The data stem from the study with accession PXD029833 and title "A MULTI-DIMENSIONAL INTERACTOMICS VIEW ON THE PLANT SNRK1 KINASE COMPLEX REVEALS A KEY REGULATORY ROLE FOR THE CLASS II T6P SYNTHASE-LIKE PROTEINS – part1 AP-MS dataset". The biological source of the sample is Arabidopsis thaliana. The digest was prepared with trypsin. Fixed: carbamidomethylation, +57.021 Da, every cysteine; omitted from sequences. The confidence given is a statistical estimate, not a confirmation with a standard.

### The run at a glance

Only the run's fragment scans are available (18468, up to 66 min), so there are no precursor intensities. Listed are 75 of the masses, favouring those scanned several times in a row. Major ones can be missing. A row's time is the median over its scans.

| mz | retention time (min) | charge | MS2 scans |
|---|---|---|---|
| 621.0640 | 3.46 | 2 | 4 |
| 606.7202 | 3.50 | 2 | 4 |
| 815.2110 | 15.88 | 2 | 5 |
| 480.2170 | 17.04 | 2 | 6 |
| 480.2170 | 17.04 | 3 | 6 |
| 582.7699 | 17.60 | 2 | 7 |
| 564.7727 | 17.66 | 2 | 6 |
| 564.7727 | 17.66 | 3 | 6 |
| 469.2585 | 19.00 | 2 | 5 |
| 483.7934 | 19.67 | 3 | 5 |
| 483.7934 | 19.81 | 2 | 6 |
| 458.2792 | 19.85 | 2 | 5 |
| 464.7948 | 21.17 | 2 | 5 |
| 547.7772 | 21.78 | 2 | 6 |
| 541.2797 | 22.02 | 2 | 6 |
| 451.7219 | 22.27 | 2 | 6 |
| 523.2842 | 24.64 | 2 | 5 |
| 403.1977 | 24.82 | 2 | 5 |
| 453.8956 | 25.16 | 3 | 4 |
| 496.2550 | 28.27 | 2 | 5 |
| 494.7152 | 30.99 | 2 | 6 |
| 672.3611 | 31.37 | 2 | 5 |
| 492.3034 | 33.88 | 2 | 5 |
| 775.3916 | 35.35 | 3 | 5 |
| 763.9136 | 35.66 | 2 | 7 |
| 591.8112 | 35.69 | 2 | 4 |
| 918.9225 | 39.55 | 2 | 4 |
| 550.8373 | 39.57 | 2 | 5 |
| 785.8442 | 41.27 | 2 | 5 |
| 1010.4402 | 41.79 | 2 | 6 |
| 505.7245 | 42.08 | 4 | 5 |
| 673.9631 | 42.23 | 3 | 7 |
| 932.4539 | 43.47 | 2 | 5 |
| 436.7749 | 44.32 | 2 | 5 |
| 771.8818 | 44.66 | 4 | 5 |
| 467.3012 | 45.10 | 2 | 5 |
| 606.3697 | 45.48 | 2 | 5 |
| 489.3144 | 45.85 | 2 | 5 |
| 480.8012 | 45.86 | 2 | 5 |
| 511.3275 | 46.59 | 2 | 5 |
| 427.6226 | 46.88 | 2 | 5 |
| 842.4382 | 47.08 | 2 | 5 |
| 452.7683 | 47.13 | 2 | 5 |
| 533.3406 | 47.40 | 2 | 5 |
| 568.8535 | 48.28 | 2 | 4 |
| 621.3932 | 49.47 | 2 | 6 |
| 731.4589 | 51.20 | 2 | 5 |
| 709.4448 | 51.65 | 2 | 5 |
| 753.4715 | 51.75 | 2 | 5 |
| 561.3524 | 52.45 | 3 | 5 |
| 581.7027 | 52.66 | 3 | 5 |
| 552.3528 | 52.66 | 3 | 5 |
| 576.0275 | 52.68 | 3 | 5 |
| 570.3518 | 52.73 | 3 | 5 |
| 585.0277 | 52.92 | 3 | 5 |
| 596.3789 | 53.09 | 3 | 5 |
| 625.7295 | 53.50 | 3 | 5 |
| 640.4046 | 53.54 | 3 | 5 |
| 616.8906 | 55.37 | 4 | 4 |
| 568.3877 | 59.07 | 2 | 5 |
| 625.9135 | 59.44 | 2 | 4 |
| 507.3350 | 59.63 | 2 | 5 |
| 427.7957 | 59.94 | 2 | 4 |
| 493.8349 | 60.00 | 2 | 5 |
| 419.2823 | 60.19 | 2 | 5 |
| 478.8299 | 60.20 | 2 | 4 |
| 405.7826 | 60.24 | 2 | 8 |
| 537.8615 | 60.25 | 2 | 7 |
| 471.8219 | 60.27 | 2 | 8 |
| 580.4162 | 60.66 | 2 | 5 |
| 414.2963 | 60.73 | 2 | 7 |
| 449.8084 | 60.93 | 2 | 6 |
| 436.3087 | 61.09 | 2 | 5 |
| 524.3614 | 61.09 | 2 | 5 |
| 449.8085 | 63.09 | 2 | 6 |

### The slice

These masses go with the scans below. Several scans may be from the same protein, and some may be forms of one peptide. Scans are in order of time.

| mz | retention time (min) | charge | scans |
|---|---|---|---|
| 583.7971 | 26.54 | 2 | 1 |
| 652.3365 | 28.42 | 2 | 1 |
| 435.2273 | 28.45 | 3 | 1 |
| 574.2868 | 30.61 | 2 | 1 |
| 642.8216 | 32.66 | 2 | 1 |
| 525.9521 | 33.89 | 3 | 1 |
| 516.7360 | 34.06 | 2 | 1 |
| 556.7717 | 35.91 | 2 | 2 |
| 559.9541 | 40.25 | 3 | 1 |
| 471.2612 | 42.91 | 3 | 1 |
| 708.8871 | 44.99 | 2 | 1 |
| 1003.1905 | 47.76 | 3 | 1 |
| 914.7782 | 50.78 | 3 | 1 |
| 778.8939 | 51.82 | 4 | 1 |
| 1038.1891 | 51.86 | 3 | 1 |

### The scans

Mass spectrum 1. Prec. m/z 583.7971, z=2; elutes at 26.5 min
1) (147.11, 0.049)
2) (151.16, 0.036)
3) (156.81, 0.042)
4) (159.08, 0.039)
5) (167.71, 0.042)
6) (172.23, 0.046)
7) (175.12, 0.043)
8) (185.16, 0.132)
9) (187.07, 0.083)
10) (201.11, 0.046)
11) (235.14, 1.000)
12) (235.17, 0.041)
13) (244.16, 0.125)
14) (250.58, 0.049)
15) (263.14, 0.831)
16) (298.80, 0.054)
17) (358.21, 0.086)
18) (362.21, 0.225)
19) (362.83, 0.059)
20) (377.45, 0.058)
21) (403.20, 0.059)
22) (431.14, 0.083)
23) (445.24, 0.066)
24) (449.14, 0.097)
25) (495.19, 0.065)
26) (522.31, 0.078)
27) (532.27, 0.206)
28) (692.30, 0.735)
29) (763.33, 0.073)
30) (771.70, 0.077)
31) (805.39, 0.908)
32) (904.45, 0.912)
First choice: VYVICSSNPK (confidence 0.99)
Peak labels:
- 147.11: y1
- 235.14: a2
- 244.16: y2
- 263.14: b2
- 358.21: y3
- 362.21: b3
- 403.20: y7(2+)
- 445.24: y4
- 449.14: internal CSSN
- 532.27: y5
- 692.30: y6
- 805.39: y7
- 904.45: y8

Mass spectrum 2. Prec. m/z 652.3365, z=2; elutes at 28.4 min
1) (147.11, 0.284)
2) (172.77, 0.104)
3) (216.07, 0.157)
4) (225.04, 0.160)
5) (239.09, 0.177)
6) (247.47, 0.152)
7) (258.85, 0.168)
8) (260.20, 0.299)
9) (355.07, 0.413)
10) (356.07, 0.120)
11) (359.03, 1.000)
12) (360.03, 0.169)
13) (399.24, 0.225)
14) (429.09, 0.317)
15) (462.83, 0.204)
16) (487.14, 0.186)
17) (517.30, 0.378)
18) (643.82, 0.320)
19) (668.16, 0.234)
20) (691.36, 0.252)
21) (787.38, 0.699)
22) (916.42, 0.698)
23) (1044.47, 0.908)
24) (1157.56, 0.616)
First choice: REILCDEQLK (confidence 0.99)
Peak labels:
- 147.11: y1
- 260.20: y2
- 399.24: b3
- 517.30: y4
- 643.82: precursor-17(2+)
- 787.38: b6
- 916.42: b7
- 1044.47: b8
- 1157.56: b9

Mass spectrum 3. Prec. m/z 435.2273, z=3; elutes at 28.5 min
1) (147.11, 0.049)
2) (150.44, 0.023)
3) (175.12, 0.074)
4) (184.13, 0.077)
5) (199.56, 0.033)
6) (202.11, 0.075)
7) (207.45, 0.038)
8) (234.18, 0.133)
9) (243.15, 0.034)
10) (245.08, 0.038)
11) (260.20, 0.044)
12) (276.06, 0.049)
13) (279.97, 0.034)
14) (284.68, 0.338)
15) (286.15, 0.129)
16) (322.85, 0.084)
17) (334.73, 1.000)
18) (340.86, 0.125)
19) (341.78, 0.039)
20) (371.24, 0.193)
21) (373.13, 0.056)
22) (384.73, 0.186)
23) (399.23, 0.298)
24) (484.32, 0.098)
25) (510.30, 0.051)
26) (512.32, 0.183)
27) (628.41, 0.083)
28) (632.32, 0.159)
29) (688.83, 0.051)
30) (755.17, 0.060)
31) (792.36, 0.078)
The same neutral mass as scan 2, in a different charge state and at about the same time. The peaks in common include that scan's b3, y1 and y2.
First choice: REILCDEQLK (confidence 0.99)
Peak labels:
- 147.11: y1
- 260.20: y2
- 286.15: b2
- 371.24: a3
- 399.23: b3
- 484.32: a4
- 512.32: b4
- 632.32: y5
- 792.36: y6

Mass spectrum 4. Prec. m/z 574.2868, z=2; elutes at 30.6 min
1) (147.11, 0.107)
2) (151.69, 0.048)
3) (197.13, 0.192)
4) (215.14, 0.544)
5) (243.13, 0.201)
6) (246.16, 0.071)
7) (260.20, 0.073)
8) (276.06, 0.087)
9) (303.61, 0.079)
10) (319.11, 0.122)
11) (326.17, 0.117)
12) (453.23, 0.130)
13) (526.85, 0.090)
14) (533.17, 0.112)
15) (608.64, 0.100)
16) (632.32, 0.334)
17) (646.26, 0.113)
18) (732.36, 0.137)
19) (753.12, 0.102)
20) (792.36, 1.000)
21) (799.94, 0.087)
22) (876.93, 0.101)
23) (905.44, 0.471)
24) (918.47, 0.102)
Against scan 2, this peptide measures about 156.10 Da lighter. Recurring here: that scan's y1 and y2. Shifted by that mass: scan 2's b3 to 243.13 (b2 here).
First choice: EILCDEQLK (confidence 0.99)
Peak labels:
- 147.11: y1
- 215.14: a2
- 243.13: b2
- 260.20: y2
- 276.06: internal CD
- 453.23: y7(2+)
- 632.32: y5
- 792.36: y6
- 905.44: y7

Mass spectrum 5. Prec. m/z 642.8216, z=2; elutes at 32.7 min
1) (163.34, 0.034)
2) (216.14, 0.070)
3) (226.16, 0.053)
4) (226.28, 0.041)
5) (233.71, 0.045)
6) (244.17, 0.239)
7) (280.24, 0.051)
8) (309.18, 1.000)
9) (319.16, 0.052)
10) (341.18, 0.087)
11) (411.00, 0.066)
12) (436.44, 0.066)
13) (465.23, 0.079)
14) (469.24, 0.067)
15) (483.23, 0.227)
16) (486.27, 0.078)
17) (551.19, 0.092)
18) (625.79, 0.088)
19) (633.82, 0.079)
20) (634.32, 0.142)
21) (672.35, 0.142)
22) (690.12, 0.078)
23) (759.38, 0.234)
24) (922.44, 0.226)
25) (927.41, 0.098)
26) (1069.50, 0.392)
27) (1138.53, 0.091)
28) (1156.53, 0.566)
First choice: KSFYSWQNPK (confidence 0.99)
Peak labels:
- 216.14: b2
- 226.16: y2-18
- 244.17: y2
- 341.18: y3-17
- 469.24: y4-17
- 486.27: y4
- 633.82: precursor-18(2+)
- 672.35: y5
- 759.38: y6
- 922.44: y7
- 1069.50: y8
- 1138.53: b9
- 1156.53: y9

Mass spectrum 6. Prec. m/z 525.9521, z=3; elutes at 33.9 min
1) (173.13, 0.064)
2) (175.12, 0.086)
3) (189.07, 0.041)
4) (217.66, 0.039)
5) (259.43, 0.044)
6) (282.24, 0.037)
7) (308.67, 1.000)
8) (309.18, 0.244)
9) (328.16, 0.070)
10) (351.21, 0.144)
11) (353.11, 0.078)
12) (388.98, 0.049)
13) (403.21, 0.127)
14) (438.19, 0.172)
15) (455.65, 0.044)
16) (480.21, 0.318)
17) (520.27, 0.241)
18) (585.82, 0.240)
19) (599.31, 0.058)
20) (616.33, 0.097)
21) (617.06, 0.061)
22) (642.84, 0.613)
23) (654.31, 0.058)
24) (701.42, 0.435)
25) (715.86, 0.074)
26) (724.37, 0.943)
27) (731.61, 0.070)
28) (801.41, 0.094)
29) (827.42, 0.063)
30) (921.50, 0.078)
First choice: KYNNVLLDGRPMR (confidence 0.99)
Peak labels:
- 175.12: y1
- 308.67: y5(2+)
- 328.16: internal NNV
- 403.21: y3
- 520.27: precursor-17(3+)
- 585.82: y10(2+)
- 599.31: y5-17
- 616.33: y5
- 642.84: y11(2+)
- 715.86: y12-17(2+)
- 724.37: y12(2+)
- 827.42: y7-17

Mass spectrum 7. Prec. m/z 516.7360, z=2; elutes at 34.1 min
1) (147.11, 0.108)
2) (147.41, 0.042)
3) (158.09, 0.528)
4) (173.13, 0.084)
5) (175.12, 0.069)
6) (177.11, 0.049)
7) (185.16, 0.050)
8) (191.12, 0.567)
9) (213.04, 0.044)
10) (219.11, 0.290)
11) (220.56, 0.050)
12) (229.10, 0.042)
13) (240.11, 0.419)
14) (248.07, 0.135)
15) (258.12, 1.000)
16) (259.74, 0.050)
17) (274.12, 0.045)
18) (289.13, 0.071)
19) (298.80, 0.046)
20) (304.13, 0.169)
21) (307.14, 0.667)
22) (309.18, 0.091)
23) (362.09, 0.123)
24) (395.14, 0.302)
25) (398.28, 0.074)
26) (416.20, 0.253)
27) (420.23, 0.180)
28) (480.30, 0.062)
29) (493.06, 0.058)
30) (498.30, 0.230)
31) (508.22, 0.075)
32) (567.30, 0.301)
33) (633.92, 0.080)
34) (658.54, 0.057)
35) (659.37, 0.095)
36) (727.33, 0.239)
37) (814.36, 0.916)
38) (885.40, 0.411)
First choice: FASCFICK (confidence 0.99)
Peak labels:
- 147.11: y1
- 191.12: a2
- 219.11: b2
- 248.07: internal SC
- 274.12: internal IC
- 289.13: y2-18
- 307.14: y2
- 395.14: internal SCF
- 420.23: y3
- 508.22: precursor-17(2+)
- 567.30: y4
- 727.33: y5
- 814.36: y6
- 885.40: y7

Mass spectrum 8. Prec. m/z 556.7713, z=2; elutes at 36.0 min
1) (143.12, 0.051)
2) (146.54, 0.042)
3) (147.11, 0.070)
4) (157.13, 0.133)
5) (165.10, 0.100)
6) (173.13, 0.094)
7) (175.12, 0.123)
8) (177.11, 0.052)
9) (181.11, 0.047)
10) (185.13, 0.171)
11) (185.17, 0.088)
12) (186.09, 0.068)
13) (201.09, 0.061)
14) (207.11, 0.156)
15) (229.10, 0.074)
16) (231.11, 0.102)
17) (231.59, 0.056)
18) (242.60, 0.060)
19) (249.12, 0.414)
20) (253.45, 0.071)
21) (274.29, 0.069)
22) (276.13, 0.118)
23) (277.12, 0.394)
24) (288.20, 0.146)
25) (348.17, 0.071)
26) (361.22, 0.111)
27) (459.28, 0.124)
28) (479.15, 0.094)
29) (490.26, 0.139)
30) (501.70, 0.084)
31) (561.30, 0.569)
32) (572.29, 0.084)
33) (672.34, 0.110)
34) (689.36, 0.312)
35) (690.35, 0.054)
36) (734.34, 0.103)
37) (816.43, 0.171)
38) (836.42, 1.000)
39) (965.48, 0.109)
First choice: FEFQAEVSR (confidence 0.99)
Peak labels:
- 175.12: y1
- 201.09: internal AE
- 249.12: a2
- 276.13: internal FQ
- 277.12: b2
- 361.22: y3
- 490.26: y4
- 561.30: y5
- 672.34: y6-17
- 689.36: y6
- 836.42: y7
- 965.48: y8

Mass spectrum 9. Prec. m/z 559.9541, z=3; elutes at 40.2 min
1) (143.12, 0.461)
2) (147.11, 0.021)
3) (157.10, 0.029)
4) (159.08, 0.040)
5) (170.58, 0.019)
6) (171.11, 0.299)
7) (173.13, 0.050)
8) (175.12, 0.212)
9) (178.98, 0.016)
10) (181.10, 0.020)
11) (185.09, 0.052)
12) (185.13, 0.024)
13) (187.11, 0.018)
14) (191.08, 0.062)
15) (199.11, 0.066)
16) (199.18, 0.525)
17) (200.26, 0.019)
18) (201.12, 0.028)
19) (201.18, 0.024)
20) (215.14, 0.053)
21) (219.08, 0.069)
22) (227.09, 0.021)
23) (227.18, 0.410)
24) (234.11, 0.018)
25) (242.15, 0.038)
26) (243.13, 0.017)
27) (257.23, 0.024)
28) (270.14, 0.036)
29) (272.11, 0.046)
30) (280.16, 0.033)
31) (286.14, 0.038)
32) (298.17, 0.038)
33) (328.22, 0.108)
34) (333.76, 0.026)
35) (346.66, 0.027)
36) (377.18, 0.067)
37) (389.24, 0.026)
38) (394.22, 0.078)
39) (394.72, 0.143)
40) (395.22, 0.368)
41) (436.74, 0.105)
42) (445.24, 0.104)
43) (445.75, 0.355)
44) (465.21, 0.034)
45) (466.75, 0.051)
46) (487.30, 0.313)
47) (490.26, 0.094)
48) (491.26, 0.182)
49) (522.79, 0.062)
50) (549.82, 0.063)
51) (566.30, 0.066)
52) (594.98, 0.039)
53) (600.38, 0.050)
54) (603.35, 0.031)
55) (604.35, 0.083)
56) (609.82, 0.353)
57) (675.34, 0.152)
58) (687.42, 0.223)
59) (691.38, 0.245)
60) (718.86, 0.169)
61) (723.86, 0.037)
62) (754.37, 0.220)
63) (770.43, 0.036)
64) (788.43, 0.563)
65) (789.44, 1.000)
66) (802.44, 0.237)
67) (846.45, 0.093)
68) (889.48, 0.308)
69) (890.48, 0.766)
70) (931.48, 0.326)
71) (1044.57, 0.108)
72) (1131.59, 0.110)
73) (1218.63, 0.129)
First choice: GLASMSSLEDSLPSKR (confidence 0.99)
Peak labels:
- 143.12: a2
- 171.11: b2
- 175.12: y1
- 242.15: b3
- 280.16: internal SLP-18
- 298.17: internal SLP
- 487.30: y4
- 522.79: y9(2+)
- 566.30: y10(2+)
- 600.38: y5
- 609.82: y11(2+)
- 675.34: y12(2+)
- 687.42: y6
- 718.86: y13(2+)
- 754.37: y14(2+)
- 802.44: y7
- 931.48: y8
- 1044.57: y9
- 1131.59: y10
- 1218.63: y11

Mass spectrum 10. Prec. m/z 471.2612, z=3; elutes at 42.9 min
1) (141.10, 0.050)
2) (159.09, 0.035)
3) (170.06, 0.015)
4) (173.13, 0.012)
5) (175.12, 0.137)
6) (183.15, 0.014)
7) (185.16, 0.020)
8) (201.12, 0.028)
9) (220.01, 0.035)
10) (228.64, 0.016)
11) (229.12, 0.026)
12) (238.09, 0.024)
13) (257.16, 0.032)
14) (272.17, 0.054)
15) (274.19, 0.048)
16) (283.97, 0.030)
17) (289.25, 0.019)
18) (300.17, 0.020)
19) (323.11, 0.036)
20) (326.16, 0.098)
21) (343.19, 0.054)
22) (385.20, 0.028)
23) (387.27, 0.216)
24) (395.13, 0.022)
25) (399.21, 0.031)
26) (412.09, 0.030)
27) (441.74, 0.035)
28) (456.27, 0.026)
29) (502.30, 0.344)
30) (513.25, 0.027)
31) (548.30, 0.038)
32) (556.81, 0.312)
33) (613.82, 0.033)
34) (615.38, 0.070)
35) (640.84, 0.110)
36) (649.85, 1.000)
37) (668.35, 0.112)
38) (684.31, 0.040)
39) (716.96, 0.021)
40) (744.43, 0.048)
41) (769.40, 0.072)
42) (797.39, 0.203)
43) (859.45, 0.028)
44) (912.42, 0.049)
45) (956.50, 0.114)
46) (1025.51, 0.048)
First choice: LWRPDELDLVR (confidence 0.99)
Peak labels:
- 159.09: immonium W
- 175.12: y1
- 201.12: internal LD-28
- 228.64: b3(2+)
- 229.12: internal LD
- 257.16: y2-17
- 272.17: a2
- 274.19: y2
- 300.17: b2
- 326.16: b5-17(2+)
- 343.19: internal WR
- 387.27: y3
- 399.21: b6(2+)
- 456.27: b3
- 502.30: y4
- 513.25: b8(2+)
- 548.30: y9-17(2+)
- 556.81: y9(2+)
- 615.38: y5
- 640.84: y10-18(2+)
- 649.85: y10(2+)
- 668.35: b5
- 744.43: y6
- 769.40: a6
- 797.39: b6
- 859.45: y7
- 956.50: y8
- 1025.51: b8

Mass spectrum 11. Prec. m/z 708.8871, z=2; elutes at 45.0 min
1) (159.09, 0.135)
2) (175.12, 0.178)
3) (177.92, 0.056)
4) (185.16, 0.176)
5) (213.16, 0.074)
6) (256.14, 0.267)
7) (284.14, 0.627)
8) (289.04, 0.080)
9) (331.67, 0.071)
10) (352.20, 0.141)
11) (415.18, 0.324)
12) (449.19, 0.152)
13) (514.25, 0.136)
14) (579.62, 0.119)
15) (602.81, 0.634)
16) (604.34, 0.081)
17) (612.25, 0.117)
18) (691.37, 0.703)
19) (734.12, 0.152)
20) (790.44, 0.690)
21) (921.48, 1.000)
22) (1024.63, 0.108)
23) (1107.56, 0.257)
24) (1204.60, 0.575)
First choice: VLPWMVSSTGAIR (confidence 0.99)
Peak labels:
- 159.09: immonium W
- 175.12: y1
- 185.16: a2
- 213.16: b2
- 256.14: internal PW-28
- 284.14: internal PW
- 415.18: internal PWM
- 514.25: internal PWMV
- 602.81: y11(2+)
- 604.34: y6
- 691.37: y7
- 790.44: y8
- 921.48: y9
- 1107.56: y10
- 1204.60: y11

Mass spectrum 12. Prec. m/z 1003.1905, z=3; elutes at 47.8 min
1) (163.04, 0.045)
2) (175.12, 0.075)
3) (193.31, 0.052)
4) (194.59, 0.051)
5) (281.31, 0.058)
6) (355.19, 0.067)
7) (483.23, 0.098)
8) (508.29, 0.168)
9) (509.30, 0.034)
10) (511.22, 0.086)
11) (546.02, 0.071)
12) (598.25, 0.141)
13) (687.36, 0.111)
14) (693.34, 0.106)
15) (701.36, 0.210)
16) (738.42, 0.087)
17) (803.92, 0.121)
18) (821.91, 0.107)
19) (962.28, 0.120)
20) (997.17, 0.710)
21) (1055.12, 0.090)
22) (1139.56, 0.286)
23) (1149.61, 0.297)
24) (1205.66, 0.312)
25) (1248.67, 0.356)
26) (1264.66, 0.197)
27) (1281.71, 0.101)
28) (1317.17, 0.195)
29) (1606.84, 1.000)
First choice: TNTGHSLGVAALAAHPSGIIAASSSIDSFVR (confidence 0.90)
Peak labels:
- 175.12: y1
- 355.19: internal PSGI
- 483.23: a5
- 508.29: y4
- 511.22: b5
- 701.36: b15(2+)
- 803.92: y16(2+)
- 821.91: b18(2+)
- 997.17: precursor-18(3+)
- 1139.56: y11
- 1205.66: y25(2+)
- 1264.66: b14
- 1606.84: y16

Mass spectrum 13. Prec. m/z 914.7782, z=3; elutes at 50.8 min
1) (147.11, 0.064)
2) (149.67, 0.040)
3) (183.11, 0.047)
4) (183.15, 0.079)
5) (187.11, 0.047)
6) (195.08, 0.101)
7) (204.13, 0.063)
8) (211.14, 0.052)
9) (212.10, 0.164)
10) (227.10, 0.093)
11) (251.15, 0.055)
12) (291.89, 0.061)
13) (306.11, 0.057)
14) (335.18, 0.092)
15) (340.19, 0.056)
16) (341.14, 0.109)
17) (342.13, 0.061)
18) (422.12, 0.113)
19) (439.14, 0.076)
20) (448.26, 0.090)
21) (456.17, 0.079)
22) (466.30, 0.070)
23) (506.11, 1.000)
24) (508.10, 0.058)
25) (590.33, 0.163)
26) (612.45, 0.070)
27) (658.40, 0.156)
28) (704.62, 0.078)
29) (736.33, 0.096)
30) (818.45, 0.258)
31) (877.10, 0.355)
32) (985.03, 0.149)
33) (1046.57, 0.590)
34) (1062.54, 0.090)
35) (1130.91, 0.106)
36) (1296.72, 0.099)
First choice: NPEDFGDGGAFPEIHLPQYPLLMGK (confidence 0.90)
Peak labels:
- 147.11: y1
- 183.15: internal LP-28
- 187.11: y2-17
- 195.08: b2-17
- 204.13: y2
- 211.14: internal LP
- 212.10: b2
- 227.10: internal PE
- 251.15: internal IH
- 335.18: y3
- 341.14: b3
- 439.14: b4-17
- 448.26: y4
- 456.17: b4
- 590.33: internal PEIHL
- 658.40: y6
- 818.45: y14(2+)
- 1046.57: y9
- 1296.72: y11

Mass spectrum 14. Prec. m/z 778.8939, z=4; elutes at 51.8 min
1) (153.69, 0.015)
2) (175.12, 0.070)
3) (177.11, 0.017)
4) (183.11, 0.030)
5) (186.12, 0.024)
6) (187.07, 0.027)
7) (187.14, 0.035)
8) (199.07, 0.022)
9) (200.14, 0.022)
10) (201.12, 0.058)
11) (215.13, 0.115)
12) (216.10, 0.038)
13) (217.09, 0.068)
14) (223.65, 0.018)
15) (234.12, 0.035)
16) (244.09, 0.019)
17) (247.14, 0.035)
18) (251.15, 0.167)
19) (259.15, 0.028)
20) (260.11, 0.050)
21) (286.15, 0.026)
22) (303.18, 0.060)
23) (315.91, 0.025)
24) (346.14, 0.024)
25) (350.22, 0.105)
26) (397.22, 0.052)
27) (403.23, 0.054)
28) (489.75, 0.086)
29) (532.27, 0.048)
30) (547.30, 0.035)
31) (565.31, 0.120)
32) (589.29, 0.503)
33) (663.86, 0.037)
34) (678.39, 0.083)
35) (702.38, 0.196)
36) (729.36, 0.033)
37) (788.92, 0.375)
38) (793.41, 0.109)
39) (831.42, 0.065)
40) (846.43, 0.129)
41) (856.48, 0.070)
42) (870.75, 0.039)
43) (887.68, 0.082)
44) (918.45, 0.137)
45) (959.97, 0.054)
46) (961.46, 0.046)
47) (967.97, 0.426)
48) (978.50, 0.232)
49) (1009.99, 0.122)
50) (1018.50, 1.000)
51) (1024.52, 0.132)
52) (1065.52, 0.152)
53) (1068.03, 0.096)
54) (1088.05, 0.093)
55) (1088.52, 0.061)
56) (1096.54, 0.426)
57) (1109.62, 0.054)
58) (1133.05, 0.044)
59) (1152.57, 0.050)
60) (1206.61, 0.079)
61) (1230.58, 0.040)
First choice: LHVTNLDQGVTNEDIRELFSEIGEVER (confidence 0.99)
Peak labels:
- 175.12: y1
- 183.11: internal VT-18
- 187.07: internal GE
- 201.12: internal VT
- 216.10: internal TN
- 244.09: internal DQ
- 251.15: b2
- 286.15: y2-18
- 350.22: b3
- 397.22: b7(2+)
- 403.23: y3
- 489.75: b9(2+)
- 532.27: y4
- 547.30: b5-18
- 565.31: b5
- 589.29: y5
- 678.39: b6
- 702.38: y6
- 788.92: y13(2+)
- 793.41: b7
- 831.42: y7
- 846.43: y14(2+)
- 918.45: y8
- 961.46: b9-17
- 967.97: b17(2+)
- 978.50: b9
- 1009.99: y17-17(2+)
- 1018.50: y17(2+)
- 1024.52: b18(2+)
- 1065.52: y9
- 1068.03: y18(2+)
- 1096.54: y19(2+)
- 1133.05: b20-17(2+)

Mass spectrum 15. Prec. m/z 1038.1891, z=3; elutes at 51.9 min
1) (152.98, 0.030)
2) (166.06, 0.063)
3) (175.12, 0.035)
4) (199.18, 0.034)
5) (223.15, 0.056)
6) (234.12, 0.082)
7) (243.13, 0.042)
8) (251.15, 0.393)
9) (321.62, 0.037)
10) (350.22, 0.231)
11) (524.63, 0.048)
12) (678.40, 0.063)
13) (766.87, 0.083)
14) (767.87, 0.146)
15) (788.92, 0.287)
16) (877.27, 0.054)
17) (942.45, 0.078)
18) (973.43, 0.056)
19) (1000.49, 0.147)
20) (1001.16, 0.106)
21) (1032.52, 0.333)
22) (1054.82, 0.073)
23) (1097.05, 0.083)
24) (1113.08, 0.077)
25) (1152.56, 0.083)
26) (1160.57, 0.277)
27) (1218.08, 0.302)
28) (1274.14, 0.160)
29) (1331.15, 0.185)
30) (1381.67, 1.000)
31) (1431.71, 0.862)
The same neutral mass as scan 14, in a different charge state and at about the same time. Shared peaks include scan 14's b2, b3, b6, y1 and y13(2+).
First choice: LHVTNLDQGVTNEDIRELFSEIGEVER (confidence 0.60)
Peak labels:
- 175.12: y1
- 223.15: a2
- 243.13: internal EL
- 251.15: b2
- 350.22: b3
- 678.40: b6
- 788.92: y13(2+)
- 1000.49: y26(3+)
- 1032.52: precursor-17(3+)
- 1160.57: y20(2+)
- 1218.08: y21(2+)
- 1431.71: y25(2+)

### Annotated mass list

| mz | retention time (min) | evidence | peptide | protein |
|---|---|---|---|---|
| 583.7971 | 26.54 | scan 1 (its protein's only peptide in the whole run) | VYVICSSNPK | Ribosomal protein (A0A384LN24) (rests on one peptide) |
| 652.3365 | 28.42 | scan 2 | REILCDEQLK | hypothetical protein (A0A178VYP2) |
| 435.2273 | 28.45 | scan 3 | REILCDEQLK | hypothetical protein (A0A178VYP2) |
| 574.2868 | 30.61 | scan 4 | EILCDEQLK | hypothetical protein (A0A178VYP2) |
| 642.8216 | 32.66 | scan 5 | KSFYSWQNPK | O3L4 |
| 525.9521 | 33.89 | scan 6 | KYNNVLLDGRPMR | ALY4 |
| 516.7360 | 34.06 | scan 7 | FASCFICK | CCHC-type domain-containing protein (A0A178UL73) |
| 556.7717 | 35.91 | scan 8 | FEFQAEVSR | HSP90-7 |
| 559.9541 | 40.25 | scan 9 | GLASMSSLEDSLPSKR | O3L4 |
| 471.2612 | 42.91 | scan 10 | LWRPDELDLVR | VIP3 |
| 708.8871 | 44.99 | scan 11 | VLPWMVSSTGAIR | F16J13.140 |
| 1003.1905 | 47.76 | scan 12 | TNTGHSLGVAALAAHPSGIIAASSSIDSFVR | VIP3 |
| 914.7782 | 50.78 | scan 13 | NPEDFGDGGAFPEIHLPQYPLLMGK | SKIP |
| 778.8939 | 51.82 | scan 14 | LHVTNLDQGVTNEDIRELFSEIGEVER | ALY4 |
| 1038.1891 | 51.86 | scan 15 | LHVTNLDQGVTNEDIRELFSEIGEVER (uncertain) | ALY4, if the peptide is right |

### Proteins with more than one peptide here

- Scans 2, 3 and 4: 2 peptides of hypothetical protein (At2g35605, A0A178VYP2). These scans cover residues 74-83 of its 109 residues.
- Scans 5 and 9: 2 peptides of Protein OXIDATIVE STRESS 3 LIKE 4 (O3L4, Q8L9W8). These scans cover residues 94-109 and 156-165 of its 240 residues.
- Scans 6 and 14: 2 peptides of THO complex subunit 4D (ALY4, Q6NQ72). These scans cover residues 95-121 and 152-164 of its 288 residues. Scan 15 may belong here too.
- Scans 10 and 12: 2 peptides of WD repeat-containing protein VIP3 (VIP3, Q9SZQ5). These scans cover residues 44-85 of its 321 residues.